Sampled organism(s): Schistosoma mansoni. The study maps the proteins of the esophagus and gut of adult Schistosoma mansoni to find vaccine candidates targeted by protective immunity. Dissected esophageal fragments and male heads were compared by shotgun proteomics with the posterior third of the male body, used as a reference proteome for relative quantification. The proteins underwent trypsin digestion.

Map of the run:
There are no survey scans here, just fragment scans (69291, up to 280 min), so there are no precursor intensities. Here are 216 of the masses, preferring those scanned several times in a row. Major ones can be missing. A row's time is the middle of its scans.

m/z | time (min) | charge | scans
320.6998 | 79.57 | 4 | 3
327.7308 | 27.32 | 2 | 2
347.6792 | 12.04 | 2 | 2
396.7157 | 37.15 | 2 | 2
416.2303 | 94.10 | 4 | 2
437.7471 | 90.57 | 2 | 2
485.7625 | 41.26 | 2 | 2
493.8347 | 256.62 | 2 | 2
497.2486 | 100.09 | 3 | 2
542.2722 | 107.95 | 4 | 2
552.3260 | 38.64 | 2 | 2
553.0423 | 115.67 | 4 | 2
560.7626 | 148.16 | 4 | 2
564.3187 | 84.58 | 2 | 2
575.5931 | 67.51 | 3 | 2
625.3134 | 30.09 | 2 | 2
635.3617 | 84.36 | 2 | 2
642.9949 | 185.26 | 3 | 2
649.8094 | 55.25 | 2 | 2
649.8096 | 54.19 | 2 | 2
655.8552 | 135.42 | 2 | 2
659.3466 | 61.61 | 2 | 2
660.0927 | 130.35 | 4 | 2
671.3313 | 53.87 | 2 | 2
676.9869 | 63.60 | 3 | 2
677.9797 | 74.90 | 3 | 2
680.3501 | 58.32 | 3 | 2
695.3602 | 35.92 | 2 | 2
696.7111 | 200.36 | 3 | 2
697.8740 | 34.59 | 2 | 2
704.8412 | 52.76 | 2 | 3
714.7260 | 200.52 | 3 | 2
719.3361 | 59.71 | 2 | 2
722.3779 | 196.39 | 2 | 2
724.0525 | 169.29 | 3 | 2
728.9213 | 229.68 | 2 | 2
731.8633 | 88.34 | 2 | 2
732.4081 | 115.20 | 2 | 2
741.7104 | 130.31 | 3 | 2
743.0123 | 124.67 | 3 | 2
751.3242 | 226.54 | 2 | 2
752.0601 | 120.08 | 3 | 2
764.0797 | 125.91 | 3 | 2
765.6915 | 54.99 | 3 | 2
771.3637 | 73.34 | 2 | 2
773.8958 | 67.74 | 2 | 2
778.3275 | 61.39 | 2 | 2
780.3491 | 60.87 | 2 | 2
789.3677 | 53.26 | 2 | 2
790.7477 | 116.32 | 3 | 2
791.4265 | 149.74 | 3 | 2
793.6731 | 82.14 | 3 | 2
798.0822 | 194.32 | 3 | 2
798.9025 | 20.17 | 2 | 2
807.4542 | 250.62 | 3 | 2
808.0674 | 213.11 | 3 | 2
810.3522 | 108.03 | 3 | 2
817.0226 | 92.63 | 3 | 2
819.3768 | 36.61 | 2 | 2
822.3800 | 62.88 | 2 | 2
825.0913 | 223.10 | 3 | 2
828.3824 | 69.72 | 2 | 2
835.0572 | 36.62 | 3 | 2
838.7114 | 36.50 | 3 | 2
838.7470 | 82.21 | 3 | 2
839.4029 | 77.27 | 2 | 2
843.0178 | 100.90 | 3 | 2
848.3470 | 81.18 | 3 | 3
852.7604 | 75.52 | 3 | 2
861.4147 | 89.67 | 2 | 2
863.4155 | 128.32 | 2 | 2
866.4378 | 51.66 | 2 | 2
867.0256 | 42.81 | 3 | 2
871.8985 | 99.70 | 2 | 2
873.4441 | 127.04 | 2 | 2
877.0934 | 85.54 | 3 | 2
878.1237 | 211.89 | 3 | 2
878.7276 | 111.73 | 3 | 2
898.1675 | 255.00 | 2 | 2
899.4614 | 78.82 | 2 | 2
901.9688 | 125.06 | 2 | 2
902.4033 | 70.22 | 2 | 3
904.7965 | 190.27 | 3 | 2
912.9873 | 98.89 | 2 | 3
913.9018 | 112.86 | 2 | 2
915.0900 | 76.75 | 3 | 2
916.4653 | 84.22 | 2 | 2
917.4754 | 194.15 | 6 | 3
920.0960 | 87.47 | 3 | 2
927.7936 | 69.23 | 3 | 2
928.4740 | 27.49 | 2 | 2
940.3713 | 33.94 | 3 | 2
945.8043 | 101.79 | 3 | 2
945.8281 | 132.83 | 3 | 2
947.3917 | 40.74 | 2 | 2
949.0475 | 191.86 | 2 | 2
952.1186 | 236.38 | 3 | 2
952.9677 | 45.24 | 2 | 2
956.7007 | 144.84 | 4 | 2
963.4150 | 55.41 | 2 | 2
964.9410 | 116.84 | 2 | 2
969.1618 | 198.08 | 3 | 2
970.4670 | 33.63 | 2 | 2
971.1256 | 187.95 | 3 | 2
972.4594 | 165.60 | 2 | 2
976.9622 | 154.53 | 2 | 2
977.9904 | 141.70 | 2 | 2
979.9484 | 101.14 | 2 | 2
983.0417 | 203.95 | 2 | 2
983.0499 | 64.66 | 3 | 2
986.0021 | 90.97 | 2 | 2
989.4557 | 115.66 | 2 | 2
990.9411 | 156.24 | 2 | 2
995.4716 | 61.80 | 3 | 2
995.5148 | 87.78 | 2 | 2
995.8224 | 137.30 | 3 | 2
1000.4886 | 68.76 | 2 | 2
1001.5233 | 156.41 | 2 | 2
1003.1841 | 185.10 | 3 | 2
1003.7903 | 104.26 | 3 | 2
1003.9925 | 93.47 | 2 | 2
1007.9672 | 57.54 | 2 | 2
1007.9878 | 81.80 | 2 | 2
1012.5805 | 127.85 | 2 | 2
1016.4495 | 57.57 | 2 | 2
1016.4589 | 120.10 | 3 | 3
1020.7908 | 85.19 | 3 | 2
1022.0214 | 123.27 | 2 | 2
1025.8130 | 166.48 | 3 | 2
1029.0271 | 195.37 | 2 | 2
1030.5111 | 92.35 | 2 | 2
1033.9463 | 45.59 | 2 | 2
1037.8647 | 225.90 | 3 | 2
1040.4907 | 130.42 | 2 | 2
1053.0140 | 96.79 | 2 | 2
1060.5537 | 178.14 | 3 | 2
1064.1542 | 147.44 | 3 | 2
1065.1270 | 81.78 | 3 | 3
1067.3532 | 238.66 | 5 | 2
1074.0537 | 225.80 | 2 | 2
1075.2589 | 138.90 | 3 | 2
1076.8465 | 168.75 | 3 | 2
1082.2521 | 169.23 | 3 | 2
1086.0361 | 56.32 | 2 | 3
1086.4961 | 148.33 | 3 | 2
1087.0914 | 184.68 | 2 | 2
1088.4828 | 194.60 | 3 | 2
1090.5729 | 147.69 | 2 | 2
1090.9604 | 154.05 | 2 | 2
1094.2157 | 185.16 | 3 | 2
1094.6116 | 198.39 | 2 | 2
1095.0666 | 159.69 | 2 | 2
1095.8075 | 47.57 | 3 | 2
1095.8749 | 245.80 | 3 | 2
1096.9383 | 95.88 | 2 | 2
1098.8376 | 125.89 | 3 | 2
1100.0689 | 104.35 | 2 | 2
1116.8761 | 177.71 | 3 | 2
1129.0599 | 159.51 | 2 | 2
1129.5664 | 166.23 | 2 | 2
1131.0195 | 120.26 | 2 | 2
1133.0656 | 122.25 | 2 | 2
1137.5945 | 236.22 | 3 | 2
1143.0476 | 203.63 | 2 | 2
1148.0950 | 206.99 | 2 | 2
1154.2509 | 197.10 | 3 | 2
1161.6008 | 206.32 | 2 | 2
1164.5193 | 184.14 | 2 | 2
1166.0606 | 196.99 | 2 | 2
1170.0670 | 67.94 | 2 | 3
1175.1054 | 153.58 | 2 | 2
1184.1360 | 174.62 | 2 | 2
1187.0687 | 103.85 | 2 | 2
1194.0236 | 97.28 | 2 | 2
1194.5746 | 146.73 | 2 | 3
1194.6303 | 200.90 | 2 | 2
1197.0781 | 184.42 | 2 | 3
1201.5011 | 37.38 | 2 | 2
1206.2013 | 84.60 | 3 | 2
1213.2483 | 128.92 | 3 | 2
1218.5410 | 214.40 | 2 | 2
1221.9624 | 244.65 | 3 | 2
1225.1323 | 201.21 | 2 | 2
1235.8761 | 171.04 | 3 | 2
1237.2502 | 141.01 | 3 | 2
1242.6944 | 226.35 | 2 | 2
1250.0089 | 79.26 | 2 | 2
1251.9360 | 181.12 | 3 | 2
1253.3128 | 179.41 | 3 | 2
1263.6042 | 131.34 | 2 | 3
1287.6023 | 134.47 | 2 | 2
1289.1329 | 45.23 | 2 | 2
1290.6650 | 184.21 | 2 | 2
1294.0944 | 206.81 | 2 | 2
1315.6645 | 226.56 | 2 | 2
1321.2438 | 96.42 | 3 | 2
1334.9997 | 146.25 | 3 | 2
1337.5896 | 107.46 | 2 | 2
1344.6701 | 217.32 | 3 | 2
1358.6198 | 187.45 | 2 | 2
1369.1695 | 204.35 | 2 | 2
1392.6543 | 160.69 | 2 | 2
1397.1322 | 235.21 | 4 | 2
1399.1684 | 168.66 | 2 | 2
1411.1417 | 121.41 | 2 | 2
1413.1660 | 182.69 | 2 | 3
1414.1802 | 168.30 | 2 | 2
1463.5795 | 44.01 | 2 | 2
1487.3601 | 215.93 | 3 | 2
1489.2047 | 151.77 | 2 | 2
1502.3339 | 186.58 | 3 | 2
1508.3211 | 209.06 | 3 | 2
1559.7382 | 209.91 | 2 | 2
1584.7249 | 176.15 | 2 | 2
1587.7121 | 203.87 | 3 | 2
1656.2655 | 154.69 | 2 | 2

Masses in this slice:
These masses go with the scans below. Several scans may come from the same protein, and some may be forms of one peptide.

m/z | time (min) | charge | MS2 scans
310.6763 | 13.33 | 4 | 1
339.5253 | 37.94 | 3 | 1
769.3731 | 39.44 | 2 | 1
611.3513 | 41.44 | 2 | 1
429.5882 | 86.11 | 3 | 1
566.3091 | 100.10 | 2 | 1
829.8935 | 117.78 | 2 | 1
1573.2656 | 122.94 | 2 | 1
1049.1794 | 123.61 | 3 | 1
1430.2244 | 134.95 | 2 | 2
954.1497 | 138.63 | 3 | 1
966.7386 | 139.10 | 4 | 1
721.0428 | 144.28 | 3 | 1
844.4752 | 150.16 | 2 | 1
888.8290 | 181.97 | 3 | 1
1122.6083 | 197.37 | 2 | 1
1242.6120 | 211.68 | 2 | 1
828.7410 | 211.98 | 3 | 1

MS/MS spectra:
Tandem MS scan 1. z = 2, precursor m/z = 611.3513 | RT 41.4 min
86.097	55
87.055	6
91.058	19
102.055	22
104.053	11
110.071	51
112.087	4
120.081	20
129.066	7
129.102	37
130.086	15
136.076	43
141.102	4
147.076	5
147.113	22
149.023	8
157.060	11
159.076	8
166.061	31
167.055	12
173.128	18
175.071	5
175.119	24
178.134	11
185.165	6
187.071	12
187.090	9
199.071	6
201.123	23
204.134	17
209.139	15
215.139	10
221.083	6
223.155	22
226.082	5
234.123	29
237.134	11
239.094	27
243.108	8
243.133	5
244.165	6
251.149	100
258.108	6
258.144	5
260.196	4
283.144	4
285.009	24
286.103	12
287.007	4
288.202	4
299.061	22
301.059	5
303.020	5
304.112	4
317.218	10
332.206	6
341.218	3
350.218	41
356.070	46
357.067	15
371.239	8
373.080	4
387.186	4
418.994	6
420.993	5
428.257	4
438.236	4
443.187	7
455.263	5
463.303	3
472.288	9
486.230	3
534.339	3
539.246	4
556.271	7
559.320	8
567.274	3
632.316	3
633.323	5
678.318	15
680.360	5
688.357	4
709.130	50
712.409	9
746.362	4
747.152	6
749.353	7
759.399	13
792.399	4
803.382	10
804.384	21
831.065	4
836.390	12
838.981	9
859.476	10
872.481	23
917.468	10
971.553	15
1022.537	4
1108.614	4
Annotated peaks: 251.149: b2; 86.097: imm(L/I); 110.071: imm(H); 350.218: b3; 129.102: y1-H2O; 872.481: y8; 102.055: imm(E); 223.155: a2; 147.113: y1; 204.134: y2; 130.086: y1-NH3; 971.553: y9; 759.399: y7; 317.218: y3; 559.320: y5; 443.187: internal-AENQ; 87.055: imm(N); 332.206: b3-H2O; 1108.614: y10; 688.357: y6; 463.303: b4; 534.339: b5
Peptide: LHVIAENQLGK (confident)
Source protein: Putative titin (G4V6G9)

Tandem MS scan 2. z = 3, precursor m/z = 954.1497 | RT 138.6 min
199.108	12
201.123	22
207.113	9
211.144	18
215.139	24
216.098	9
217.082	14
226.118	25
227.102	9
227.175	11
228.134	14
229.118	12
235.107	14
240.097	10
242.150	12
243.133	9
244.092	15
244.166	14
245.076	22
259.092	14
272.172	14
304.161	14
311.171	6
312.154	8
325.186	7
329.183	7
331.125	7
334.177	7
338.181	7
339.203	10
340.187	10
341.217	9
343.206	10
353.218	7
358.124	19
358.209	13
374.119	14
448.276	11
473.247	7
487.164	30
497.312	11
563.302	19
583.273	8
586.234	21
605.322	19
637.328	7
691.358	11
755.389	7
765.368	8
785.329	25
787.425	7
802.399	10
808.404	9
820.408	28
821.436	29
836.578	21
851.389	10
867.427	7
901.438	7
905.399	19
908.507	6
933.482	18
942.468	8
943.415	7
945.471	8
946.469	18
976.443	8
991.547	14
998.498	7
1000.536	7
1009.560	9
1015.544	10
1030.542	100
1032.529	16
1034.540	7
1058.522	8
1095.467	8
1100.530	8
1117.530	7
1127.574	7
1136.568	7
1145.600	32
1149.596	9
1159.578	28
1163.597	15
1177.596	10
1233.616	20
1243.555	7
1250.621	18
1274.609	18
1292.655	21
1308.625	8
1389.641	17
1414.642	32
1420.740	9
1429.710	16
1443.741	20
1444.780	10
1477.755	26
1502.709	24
Annotated peaks: 1030.542: y9; 1159.578: y10; 820.408: y7; 226.118: b3-H2O; 1502.709: y13; 563.302: y5; 933.482: y8; 1250.621: b22^2+; 1274.609: y11; 1389.641: y12; 991.547: b10-H2O; 691.358: y6; 448.276: y4; 340.187: internal-EPI; 339.203: internal-PQL; 802.399: y7-H2O; 1009.560: b10; 583.273: internal-PIEQD; 325.186: b7-H2O^2+; 331.125: internal-QDS; 908.507: b9
Peptide: VSGKPTPQLTWYLN[Deamidated]DEPIEQDSITK (probable)
Source protein: Putative titin (G4V6G9)

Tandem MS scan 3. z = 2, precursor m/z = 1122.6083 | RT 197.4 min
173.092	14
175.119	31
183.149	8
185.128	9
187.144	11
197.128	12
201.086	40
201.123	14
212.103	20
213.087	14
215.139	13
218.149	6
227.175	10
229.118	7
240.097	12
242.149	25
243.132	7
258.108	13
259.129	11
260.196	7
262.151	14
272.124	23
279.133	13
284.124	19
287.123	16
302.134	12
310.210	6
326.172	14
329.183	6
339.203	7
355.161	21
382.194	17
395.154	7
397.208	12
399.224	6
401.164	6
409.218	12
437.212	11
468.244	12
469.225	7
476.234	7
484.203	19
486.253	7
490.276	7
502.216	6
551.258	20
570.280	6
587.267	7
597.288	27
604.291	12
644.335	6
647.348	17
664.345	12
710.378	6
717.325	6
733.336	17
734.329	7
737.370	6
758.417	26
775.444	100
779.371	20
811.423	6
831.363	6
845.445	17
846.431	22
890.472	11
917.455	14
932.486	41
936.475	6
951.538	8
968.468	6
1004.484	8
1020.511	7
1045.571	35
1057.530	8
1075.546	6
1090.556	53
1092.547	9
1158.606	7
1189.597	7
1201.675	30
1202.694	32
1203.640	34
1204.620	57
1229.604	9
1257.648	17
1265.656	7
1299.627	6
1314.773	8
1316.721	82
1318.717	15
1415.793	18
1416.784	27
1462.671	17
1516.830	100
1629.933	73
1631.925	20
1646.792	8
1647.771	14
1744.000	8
Annotated peaks: 1516.830: y13; 775.444: y6; 1316.721: y11; 1629.933: y14; 1090.556: y9; 201.086: b2; 1203.640: y10; 597.288: b6-H2O; 758.417: y6-NH3; 272.124: b3; 284.124: internal-AET-H2O; 484.203: b5-H2O; 1415.793: y12; 326.172: internal-PDL; 173.092: a2; 302.134: internal-AET; 890.472: y7; 260.196: y2; 502.216: b5; 811.423: b8-H2O; 401.164: b4; 710.378: b7-H2O
Peptide: AEAETILTVLLAEDFRPDLK (confident)
Source protein: Putative titin (G4V6G9)

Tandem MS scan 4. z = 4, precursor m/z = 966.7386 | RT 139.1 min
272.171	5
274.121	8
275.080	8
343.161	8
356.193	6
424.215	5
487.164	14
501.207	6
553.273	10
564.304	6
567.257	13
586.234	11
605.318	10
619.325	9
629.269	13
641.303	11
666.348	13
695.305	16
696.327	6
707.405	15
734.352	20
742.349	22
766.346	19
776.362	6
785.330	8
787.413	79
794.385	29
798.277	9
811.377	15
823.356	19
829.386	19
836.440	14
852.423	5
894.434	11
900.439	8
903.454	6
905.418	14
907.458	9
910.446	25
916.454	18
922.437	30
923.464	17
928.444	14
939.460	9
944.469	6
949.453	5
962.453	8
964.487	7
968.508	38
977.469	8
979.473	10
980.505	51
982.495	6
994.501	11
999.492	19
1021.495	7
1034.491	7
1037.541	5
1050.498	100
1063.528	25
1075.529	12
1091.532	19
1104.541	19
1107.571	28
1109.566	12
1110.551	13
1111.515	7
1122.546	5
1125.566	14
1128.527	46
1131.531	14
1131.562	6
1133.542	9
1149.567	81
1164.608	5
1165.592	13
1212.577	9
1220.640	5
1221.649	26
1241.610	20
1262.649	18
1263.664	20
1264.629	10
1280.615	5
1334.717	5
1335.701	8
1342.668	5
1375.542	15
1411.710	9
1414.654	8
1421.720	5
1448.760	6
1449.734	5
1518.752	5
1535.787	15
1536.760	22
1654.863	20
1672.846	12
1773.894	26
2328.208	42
Annotated peaks: 1050.498: b10; 1149.567: b11; 980.505: y9; 2328.208: y22; 922.437: b9; 1107.571: y21-NH3^2+; 1773.894: y16; 1221.649: y11; 1654.863: y15-H2O; 1091.532: y10-NH3; 823.356: b8; 1262.649: b12; 923.464: y8; 1535.787: y14; 707.405: y6; 905.418: b9-NH3; 836.440: y7; 1672.846: y15; 894.434: a9; 343.161: internal-PSAS; 356.193: b4; 1131.562: b11-H2O; 1448.760: y13; 1518.752: y14-NH3; 1334.717: y12; 1164.608: y22^2+
Peptide: AGQVESNHVQVLC[Carbamidomethyl]NPSASVITHSNLLQGSEGYNLIK (probable)
Source protein: Putative titin (G4V6G9)

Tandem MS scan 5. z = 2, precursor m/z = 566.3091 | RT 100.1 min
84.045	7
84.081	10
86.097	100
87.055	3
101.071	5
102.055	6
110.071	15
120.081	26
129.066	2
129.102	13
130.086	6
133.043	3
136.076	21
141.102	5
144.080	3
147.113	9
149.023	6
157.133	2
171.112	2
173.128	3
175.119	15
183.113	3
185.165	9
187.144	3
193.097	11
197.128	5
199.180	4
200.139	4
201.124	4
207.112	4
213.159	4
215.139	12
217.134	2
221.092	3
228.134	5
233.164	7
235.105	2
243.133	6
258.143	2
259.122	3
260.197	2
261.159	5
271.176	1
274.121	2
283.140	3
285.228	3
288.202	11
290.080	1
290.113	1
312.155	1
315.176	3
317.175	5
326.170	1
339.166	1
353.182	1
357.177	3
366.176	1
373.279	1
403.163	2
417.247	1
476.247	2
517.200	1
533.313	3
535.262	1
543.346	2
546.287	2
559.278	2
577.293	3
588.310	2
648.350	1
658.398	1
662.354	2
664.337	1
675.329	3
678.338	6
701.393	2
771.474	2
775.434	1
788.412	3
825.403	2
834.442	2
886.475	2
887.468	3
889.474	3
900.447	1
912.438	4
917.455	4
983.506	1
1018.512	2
Annotated peaks: 86.097: imm(L/I); 129.102: y1-H2O; 215.139: a2; 84.081: imm(K-NH3); 147.113: y1; 84.045: imm(E-H2O); 130.086: y1-NH3; 102.055: imm(E); 243.133: b2; 357.177: b3; 889.474: y7; 533.313: y4; 87.055: imm(N); 133.043: imm(C(cam)); 403.163: internal-LEC[Carbamidomethyl]; 260.197: y2; 1018.512: y8; 662.354: y5; 373.279: y3; 775.434: y6; 339.166: b3-H2O
Peptide: IENLEC[Carbamidomethyl]LIK (confident)
Source protein: Protein phosphatase 1 regulatory subunit 7 (G4VPR7)

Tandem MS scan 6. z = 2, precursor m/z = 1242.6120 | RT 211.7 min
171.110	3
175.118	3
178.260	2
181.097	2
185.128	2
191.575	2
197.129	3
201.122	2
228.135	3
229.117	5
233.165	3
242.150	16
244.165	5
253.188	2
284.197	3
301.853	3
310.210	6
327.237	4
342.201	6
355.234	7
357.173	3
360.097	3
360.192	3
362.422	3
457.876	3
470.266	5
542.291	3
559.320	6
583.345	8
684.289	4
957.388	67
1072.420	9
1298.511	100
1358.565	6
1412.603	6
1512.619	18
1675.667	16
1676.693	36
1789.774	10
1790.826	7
Annotated peaks: 1298.511: y10; 957.388: y7; 1512.619: y12; 242.150: b3; 1072.420: y8; 583.345: b6; 355.234: b4; 342.201: internal-ILD; 229.117: internal-LD; 327.237: a4; 684.289: y4; 171.110: b2; 175.118: y1; 185.128: internal-LA; 201.122: internal-LD-CO
Peptide: GLAILDLLYTIPEDSGEYWC[Carbamidomethyl]R (confident)
Source protein: Putative titin (G4V6G9)

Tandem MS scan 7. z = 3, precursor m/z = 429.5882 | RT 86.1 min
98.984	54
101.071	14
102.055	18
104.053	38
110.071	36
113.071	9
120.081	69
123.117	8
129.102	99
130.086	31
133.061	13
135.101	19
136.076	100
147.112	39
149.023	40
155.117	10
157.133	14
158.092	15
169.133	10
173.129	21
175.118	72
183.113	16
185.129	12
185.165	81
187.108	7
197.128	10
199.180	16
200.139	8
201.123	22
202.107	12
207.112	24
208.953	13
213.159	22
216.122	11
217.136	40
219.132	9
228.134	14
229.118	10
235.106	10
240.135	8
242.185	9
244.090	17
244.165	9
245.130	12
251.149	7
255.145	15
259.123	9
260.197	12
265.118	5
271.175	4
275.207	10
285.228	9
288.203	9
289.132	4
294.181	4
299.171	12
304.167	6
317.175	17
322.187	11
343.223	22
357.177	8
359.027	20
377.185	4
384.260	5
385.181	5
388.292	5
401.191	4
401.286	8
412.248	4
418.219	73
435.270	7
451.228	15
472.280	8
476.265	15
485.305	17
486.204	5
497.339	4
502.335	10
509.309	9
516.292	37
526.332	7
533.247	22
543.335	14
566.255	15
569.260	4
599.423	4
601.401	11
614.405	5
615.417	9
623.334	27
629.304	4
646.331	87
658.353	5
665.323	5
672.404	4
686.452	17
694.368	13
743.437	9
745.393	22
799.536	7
Annotated peaks: 129.102: y1-H2O; 217.136: a2; 147.112: y1; 104.053: imm(M); 130.086: y1-NH3; 485.305: y4-NH3; 686.452: y6; 101.071: imm(Q); 245.130: b2; 275.207: y2; 502.335: y4; 615.417: y5; 799.536: y7; 388.292: y3
Peptide: MLDQLALNLKK (probable)
Source protein: Putative titin (G4V6G9)

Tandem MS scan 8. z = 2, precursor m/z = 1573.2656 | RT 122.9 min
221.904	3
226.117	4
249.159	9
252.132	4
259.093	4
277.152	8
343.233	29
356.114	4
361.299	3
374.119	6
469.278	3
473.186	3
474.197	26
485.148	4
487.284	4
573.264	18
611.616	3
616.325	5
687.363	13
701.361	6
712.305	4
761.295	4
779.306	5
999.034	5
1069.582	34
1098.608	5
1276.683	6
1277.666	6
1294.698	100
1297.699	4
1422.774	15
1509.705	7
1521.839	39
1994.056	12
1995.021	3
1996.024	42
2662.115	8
Annotated peaks: 1294.698: y13; 1521.839: y15; 1069.582: y11; 343.233: y3; 474.197: internal-PNFD; 573.264: internal-PNFDV; 1422.774: y14; 687.363: y7; 249.159: a2; 277.152: b2; 1277.666: y13-NH3; 701.361: internal-PNFDVK; 1276.683: y13-H2O; 374.119: internal-EDE; 616.325: y6; 779.306: b6; 259.093: internal-EE; 761.295: b6-H2O; 226.117: internal-PQ; 487.284: y5; 473.186: internal-DEEV; 469.278: y5-H2O; 1995.021: y19
Peptide: YIEDEEVDSAPNFDVKPQPATIAEGSPVK (probable)
Source protein: Putative titin (G4V6G9)

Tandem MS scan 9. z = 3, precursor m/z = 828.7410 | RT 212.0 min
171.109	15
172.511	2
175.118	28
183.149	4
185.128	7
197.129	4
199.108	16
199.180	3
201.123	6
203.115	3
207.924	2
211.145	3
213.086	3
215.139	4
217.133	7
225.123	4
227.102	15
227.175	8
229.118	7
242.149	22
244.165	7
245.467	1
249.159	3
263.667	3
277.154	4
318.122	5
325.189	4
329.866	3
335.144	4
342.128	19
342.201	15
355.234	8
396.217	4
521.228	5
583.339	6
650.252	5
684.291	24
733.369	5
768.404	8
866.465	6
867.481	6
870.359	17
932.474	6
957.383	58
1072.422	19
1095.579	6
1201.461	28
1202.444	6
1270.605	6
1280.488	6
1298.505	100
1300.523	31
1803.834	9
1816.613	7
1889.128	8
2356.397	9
The same neutral mass as scan 6, at another charge and at about the same time. Shared peaks include that scan's b3, b4, b6, y1, y4, y7, y8 and y10.
Annotated peaks: 1298.505: y10; 957.383: y7; 1201.461: y9; 175.118: y1; 684.291: y4; 242.149: b3; 1072.422: y8; 342.128: internal-PED; 870.359: y6; 199.108: internal-PE-CO; 171.109: b2; 342.201: internal-ILD; 227.102: internal-PE; 355.234: b4; 227.175: internal-IL; 229.118: internal-LD; 185.128: internal-LA; 201.123: internal-LD-CO; 1280.488: y10-H2O; 583.339: b6; 521.228: y3; 318.122: y2-NH3; 183.149: internal-IP-CO; 277.154: internal-LY; 197.129: internal-TI-H2O; 215.139: internal-TI; 335.144: y2; 211.145: internal-IP; 249.159: internal-LY-CO; 199.180: internal-IL-CO
Peptide: GLAILDLLYTIPEDSGEYWC[Carbamidomethyl]R (confident)
Source protein: Putative titin (G4V6G9)

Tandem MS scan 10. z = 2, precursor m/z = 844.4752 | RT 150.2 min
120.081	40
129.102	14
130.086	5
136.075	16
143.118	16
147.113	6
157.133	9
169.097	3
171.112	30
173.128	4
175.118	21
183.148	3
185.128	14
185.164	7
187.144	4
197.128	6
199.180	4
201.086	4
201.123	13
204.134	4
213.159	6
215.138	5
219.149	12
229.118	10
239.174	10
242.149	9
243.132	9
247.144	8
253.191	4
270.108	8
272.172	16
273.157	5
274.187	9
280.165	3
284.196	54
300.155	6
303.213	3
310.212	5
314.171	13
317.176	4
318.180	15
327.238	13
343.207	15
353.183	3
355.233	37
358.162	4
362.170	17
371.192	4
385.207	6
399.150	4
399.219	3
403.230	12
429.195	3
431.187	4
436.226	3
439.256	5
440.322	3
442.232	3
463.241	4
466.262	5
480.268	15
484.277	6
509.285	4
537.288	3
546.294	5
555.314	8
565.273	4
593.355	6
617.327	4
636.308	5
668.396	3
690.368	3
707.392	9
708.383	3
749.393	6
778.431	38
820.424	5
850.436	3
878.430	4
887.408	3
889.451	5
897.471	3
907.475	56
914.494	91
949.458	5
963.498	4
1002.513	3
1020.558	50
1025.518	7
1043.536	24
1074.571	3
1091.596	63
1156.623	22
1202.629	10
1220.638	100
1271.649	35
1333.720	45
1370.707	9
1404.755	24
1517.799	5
Annotated peaks: 1220.638: y11; 1091.596: y10; 907.475: y8; 284.196: b3; 1020.558: y9; 1333.720: y12; 778.431: y7; 355.233: b4; 171.112: b2; 1404.755: y13; 175.118: y1; 272.172: y2; 143.118: a2; 343.207: y3; 480.268: y4; 185.128: internal-LA; 314.171: internal-AIE; 327.238: a4; 1202.629: y11-H2O; 157.133: internal-LA-CO; 243.132: internal-IE; 707.392: y6; 593.355: y5; 385.207: internal-AIEA; 215.138: internal-IE-CO; 201.086: internal-EA; 463.241: y4-NH3; 690.368: y6-NH3; 1074.571: y10-NH3; 668.396: b7; 436.226: internal-ANLH; 169.097: internal-AP
Peptide: GLLAIEAIEANLHAPR (confident)
Source protein: Putative titin (G4V6G9)

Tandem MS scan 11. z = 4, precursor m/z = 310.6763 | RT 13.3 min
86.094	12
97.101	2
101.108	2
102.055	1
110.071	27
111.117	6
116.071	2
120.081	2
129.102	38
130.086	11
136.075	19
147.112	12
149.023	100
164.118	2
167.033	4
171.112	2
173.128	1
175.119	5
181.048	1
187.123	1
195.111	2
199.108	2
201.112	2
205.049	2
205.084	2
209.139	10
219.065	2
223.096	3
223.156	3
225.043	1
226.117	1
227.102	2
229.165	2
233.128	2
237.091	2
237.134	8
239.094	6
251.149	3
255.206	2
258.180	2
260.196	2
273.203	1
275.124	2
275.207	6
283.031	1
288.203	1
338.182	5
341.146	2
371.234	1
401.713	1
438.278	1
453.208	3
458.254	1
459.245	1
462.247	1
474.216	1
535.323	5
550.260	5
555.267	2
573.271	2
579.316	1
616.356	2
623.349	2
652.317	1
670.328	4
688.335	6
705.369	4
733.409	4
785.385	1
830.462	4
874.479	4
Annotated peaks: 129.102: y1-H2O; 110.071: imm(H); 136.075: imm(Y); 147.112: y1; 130.086: y1-NH3; 209.139: a2; 237.134: b2; 688.335: b6-NH3; 275.207: y2; 535.323: y4; 705.369: b6; 341.146: internal-PEN; 258.180: y2-NH3; 101.108: imm(K); 102.055: imm(E); 401.713: b7^2+; 785.385: b7-NH3
Peptide: HVKPENPYKK (confident)
Source protein: Putative titin (G4V6G9)

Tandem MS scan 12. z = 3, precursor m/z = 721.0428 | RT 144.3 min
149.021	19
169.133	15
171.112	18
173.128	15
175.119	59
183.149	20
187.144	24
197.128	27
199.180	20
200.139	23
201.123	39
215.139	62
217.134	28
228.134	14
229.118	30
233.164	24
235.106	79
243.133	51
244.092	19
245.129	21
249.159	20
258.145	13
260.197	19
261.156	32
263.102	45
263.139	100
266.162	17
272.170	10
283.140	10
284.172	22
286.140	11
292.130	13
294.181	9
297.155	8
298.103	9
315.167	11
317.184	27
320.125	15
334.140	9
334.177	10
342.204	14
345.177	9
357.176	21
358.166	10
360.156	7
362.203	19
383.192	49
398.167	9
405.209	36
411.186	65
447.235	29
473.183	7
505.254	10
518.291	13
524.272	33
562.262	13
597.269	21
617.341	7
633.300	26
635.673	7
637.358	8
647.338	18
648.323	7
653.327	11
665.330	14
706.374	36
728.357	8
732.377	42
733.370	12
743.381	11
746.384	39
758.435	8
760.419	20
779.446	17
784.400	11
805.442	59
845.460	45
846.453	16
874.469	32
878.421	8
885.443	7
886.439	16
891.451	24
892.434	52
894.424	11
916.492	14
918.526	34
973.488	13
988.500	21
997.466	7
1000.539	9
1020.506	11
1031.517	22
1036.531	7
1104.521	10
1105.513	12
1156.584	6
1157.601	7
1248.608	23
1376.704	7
Annotated peaks: 215.139: a2; 243.133: b2; 405.209: y4; 261.156: y2; 891.451: y8; 1248.608: y11; 357.176: b3; 760.419: y7; 647.338: y6; 518.291: y5; 743.381: y7-NH3; 315.167: y6-H2O^2+; 1020.506: y9; 653.327: b6-H2O; 1376.704: y12
Peptide: IENLSNLKDLEMLELGSNK via the M+1 peak (likely) or IENLSN[Deamidated]LKDLEMLELGSNK (unlikely)
Source protein: Protein phosphatase 1 regulatory subunit 7 (G4VPR7)

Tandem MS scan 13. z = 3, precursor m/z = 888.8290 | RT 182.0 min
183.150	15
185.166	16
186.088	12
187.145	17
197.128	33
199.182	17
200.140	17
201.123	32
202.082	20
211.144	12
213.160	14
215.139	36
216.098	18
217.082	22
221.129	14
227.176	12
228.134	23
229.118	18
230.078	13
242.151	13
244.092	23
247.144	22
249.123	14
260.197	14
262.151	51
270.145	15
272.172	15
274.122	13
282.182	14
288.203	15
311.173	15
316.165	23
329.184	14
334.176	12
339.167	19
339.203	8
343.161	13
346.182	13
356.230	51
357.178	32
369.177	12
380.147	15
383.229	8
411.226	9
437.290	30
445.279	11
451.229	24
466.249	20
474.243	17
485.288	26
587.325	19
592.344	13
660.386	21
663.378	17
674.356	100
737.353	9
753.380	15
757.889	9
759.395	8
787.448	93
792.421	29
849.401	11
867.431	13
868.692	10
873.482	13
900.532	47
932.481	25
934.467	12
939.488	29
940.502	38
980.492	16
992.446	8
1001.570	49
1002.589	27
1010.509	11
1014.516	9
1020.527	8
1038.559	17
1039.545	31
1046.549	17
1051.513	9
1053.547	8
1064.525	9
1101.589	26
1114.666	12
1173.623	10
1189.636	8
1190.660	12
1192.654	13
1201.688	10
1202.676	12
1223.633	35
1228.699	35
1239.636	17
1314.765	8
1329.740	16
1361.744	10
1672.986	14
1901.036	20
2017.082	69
Annotated peaks: 674.356: y6; 787.448: y7; 356.230: b3; 1001.570: y9; 900.532: y8; 1228.699: y11; 357.178: internal-IEN; 339.167: internal-IEN-H2O; 587.325: y5; 474.243: y4; 1329.740: y12; 311.173: internal-NLT-H2O; 282.182: internal-IPA; 329.184: internal-NLT; 346.182: y3; 343.161: internal-NLD; 1114.666: y10; 1202.676: y22-H2O^2+; 411.226: internal-PAIE; 339.203: b3-NH3
Peptide: NKIPAIENLDNLTNLTILSIQGNR (probable)
Source protein: Protein phosphatase 1 regulatory subunit 7 (G4VPR7)

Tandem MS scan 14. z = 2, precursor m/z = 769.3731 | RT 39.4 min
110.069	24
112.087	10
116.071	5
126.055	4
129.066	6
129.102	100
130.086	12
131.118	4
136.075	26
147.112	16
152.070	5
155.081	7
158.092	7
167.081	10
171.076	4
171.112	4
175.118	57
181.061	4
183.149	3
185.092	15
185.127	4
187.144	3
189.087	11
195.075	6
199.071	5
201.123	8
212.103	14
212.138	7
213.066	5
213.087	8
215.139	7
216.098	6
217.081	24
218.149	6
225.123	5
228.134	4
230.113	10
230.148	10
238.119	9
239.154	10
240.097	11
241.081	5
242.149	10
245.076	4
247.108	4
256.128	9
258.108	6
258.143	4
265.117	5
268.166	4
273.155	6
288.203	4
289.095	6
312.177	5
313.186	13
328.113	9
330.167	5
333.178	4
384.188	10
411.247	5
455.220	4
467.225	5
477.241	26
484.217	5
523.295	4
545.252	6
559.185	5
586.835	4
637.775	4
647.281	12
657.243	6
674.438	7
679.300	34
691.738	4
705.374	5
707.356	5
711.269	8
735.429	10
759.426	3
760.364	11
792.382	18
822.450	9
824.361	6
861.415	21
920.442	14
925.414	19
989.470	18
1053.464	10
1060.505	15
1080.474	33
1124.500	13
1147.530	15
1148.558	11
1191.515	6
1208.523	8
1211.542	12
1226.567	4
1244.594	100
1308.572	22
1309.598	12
Annotated peaks: 1244.594: y11-CH4SO; 175.118: y1; 1308.572: y11; 925.414: y7; 989.470: y8-CH4SO; 1147.530: y10-CH4SO; 1060.505: y9-CH4SO; 1124.500: y9; 647.281: y5-CH4SO; 1211.542: y10; 760.364: parent-H2O^2+; 112.087: imm(R-NH3); 230.148: b2; 1053.464: y8; 711.269: y5; 158.092: y1-NH3; 212.138: b2-H2O; 824.361: y6
Peptide: TKPSAQTIM[Oxidation]EMER (likely) or TKPSAQTIMEM[Oxidation]ER (unlikely)
Source protein: Putative titin (G4V6G9)

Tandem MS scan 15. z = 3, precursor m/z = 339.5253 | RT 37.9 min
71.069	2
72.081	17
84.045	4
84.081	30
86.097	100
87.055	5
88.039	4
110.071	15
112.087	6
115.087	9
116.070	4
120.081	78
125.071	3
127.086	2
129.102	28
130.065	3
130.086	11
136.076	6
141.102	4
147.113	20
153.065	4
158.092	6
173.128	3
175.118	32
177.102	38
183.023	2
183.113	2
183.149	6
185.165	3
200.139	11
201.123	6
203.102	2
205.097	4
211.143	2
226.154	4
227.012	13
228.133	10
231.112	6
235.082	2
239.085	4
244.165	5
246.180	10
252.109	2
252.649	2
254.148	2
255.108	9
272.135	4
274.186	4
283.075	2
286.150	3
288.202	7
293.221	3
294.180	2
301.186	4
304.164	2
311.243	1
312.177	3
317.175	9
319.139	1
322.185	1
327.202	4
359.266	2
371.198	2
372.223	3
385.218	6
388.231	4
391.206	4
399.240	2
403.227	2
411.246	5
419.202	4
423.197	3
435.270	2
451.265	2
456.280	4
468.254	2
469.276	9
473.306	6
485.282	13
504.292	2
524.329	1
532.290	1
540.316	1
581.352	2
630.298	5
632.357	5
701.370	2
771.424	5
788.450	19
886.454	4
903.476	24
Annotated peaks: 86.097: imm(L/I); 120.081: imm(F); 175.118: y1; 903.476: y7; 788.450: y6; 72.081: imm(V); 485.282: y4; 201.123: a2; 158.092: y1-NH3; 385.218: b3; 112.087: imm(R-NH3); 771.424: y6-NH3; 87.055: imm(N); 274.186: y2; 886.454: y7-NH3; 388.231: y3; 272.135: internal-DR; 88.039: imm(D); 419.202: internal-DRF; 504.292: a4; 371.198: y3-NH3; 468.254: y4-NH3; 532.290: b4
Peptide: LDRFPNVR (confident)
Source protein: Protein phosphatase 1 regulatory subunit 7 (G4VPR7)

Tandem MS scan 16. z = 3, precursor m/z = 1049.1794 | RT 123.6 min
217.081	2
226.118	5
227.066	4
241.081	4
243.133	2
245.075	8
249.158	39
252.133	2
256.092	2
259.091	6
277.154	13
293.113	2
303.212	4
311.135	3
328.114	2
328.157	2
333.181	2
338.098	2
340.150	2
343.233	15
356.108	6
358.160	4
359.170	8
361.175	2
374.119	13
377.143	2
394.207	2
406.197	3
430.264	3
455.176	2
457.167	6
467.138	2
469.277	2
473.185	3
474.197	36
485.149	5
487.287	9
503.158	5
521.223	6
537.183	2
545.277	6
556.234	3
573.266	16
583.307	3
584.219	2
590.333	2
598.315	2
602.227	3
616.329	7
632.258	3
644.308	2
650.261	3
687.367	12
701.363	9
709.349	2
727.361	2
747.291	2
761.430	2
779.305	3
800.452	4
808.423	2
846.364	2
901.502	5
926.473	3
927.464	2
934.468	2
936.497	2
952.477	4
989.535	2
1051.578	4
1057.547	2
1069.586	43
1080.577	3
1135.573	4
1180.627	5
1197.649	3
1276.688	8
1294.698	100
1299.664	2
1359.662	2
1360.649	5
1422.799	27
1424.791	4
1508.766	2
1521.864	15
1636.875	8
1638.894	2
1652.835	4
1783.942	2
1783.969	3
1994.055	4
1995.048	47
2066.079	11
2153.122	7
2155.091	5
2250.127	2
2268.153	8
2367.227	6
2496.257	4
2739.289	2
Same neutral mass as scan 8, in a different charge state. Shared peaks include scan 8's y5, y6, y7, y11, y13, y14, y15 and y19.
Annotated peaks: 1294.698: y13; 1995.048: y19; 1069.586: y11; 249.158: a2; 474.197: internal-PNFD; 1422.799: y14; 573.266: internal-PNFDV; 343.233: y3; 1521.864: y15; 374.119: internal-EDE; 277.154: b2; 687.367: y7; 2066.079: y20; 487.287: y5; 701.363: internal-PNFDVK; 1636.875: y16; 1276.688: y13-H2O; 359.170: internal-PNF; 245.075: internal-ED; 2268.153: y22; 2153.122: y21; 616.329: y6; 356.108: internal-EDE-H2O; 2367.227: y23; 521.223: b4; 259.091: internal-EE; 226.118: internal-PQ; 901.502: y9; 503.158: internal-EDEE; 1180.627: y12-NH3; 241.081: internal-EE-H2O; 800.452: y8; 358.160: internal-IED; 227.066: internal-ED-H2O; 1051.578: y11-H2O; 2496.257: y24; 406.197: b3; 1197.649: y12; 632.258: b5-H2O; 1783.969: y17; 779.305: b6; 650.261: b5; 473.185: internal-DEEV; 430.264: y4; 583.307: internal-PATIAE; 243.133: internal-IE; 377.143: internal-NFD; 761.430: y15^2+; 394.207: internal-PQPA; 340.150: internal-IED-H2O; 598.315: y6-H2O; 2250.127: y22-H2O; 469.277: y5-H2O; 217.081: internal-ED-CO
Peptide: YIEDEEVDSAPNFDVKPQPATIAEGSPVK (confident)
Source protein: Putative titin (G4V6G9)

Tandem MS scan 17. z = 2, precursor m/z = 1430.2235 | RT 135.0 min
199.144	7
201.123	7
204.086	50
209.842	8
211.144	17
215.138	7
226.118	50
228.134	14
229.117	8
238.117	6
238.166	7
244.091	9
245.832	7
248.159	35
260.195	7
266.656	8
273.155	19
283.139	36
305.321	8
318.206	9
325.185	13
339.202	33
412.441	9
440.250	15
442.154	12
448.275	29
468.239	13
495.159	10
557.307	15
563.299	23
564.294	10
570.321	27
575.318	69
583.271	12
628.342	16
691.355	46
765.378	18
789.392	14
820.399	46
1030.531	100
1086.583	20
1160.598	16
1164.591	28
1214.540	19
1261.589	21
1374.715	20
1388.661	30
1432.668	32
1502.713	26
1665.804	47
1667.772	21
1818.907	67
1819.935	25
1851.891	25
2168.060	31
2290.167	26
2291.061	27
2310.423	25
Compared with scan 2, this peptide measures about 0.99 Da lighter. The peaks in common include scan 2's y4, y5, y6, y7 and y9. Shifted by that mass: that scan's y12 to 1388.661.
Annotated peaks: 1030.531: y9; 226.118: b3-H2O; 691.355: y6; 820.399: y7; 248.159: y2; 339.202: internal-PQL; 1388.661: y12; 448.275: y4; 570.321: b6; 563.299: y5; 273.155: internal-SGK; 440.250: internal-TPQL; 789.392: internal-PQLTWY; 468.239: internal-PIEQ; 583.271: internal-PIEQD
Peptide: VSGKPTPQLTWYLNDEPIEQDSITK (probable)
Source protein: Putative titin (G4V6G9)

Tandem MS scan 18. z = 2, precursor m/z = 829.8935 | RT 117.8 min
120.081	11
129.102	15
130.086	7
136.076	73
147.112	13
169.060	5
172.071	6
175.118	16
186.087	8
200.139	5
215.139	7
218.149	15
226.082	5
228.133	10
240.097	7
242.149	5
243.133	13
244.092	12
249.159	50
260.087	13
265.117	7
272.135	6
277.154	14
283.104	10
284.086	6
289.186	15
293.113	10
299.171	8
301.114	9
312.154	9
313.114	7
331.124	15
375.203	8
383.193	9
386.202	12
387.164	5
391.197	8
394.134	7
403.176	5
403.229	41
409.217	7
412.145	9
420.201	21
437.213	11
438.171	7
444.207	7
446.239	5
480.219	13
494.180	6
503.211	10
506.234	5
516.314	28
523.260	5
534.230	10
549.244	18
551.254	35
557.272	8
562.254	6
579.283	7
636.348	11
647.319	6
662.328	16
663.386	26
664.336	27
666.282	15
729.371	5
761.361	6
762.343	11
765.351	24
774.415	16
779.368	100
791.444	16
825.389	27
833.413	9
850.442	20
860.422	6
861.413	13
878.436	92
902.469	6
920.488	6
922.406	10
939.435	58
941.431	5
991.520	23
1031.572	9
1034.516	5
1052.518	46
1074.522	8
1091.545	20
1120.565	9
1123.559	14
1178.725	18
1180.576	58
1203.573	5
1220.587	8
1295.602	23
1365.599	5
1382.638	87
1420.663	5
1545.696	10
Annotated peaks: 1382.638: y12; 136.076: imm(Y); 939.435: y7; 1180.576: y10; 249.159: a2; 1052.518: y8; 825.389: y6; 1295.602: y11; 420.201: y3; 549.244: y4; 662.328: y5; 175.118: y1; 331.124: internal-SDGA; 277.154: b2; 1123.559: y9; 260.087: internal-SDG; 244.092: internal-DGA; 922.406: y7-NH3; 1545.696: y13; 299.171: internal-AIN; 391.197: internal-INY; 272.135: y2-NH3; 1365.599: y12-NH3; 1034.516: y8-H2O; 403.176: y3-NH3; 242.149: internal-GAI
Peptide: IYSDGAINYLEMNR (confident)
Source protein: Putative titin (G4V6G9)

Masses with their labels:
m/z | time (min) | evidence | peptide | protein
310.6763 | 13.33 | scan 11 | HVKPENPYKK | Putative titin (G4V6G9)
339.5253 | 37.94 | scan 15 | LDRFPNVR | Protein phosphatase 1 regulatory subunit 7 (G4VPR7)
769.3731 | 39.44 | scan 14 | TKPSAQTIM[Oxidation]EMER (site uncertain) | Putative titin (G4V6G9)
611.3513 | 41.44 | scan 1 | LHVIAENQLGK | Putative titin (G4V6G9)
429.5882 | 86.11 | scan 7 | MLDQLALNLKK | Putative titin (G4V6G9)
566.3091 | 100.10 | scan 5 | IENLEC[Carbamidomethyl]LIK | Protein phosphatase 1 regulatory subunit 7 (G4VPR7)
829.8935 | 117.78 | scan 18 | IYSDGAINYLEMNR | Putative titin (G4V6G9)
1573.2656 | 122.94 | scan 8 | YIEDEEVDSAPNFDVKPQPATIAEGSPVK | Putative titin (G4V6G9)
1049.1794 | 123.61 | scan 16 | YIEDEEVDSAPNFDVKPQPATIAEGSPVK | Putative titin (G4V6G9)
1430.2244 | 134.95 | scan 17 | VSGKPTPQLTWYLNDEPIEQDSITK | Putative titin (G4V6G9)
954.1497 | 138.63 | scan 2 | VSGKPTPQLTWYLN[Deamidated]DEPIEQDSITK | Putative titin (G4V6G9)
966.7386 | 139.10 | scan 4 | AGQVESNHVQVLC[Carbamidomethyl]NPSASVITHSNLLQGSEGYNLIK | Putative titin (G4V6G9)
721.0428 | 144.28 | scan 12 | IENLSNLKDLEMLELGSNK via the M+1 peak (modification uncertain) | Protein phosphatase 1 regulatory subunit 7 (G4VPR7)
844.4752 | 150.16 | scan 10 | GLLAIEAIEANLHAPR | Putative titin (G4V6G9)
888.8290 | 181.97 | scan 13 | NKIPAIENLDNLTNLTILSIQGNR | Protein phosphatase 1 regulatory subunit 7 (G4VPR7)
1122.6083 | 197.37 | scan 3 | AEAETILTVLLAEDFRPDLK | Putative titin (G4V6G9)
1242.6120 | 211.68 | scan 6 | GLAILDLLYTIPEDSGEYWC[Carbamidomethyl]R | Putative titin (G4V6G9)
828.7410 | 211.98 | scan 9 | GLAILDLLYTIPEDSGEYWC[Carbamidomethyl]R | Putative titin (G4V6G9)

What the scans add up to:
- Scans 1, 2, 3, 4, 6, 7, 8, 9, 10, 11, 14, 16, 17 and 18: 11 peptides of Putative titin (G4V6G9). These scans cover residues 402-417, 486-506, 511-546, 561-589, 594-632, 642-682, 702-714 and 734-744 of its 760 residues.
- Scans 5, 12, 13 and 15: 4 peptides of Protein phosphatase 1 regulatory subunit 7 (G4VPR7). These scans cover residues 50-57, 92-100, 136-154 and 175-198 of its 327 residues.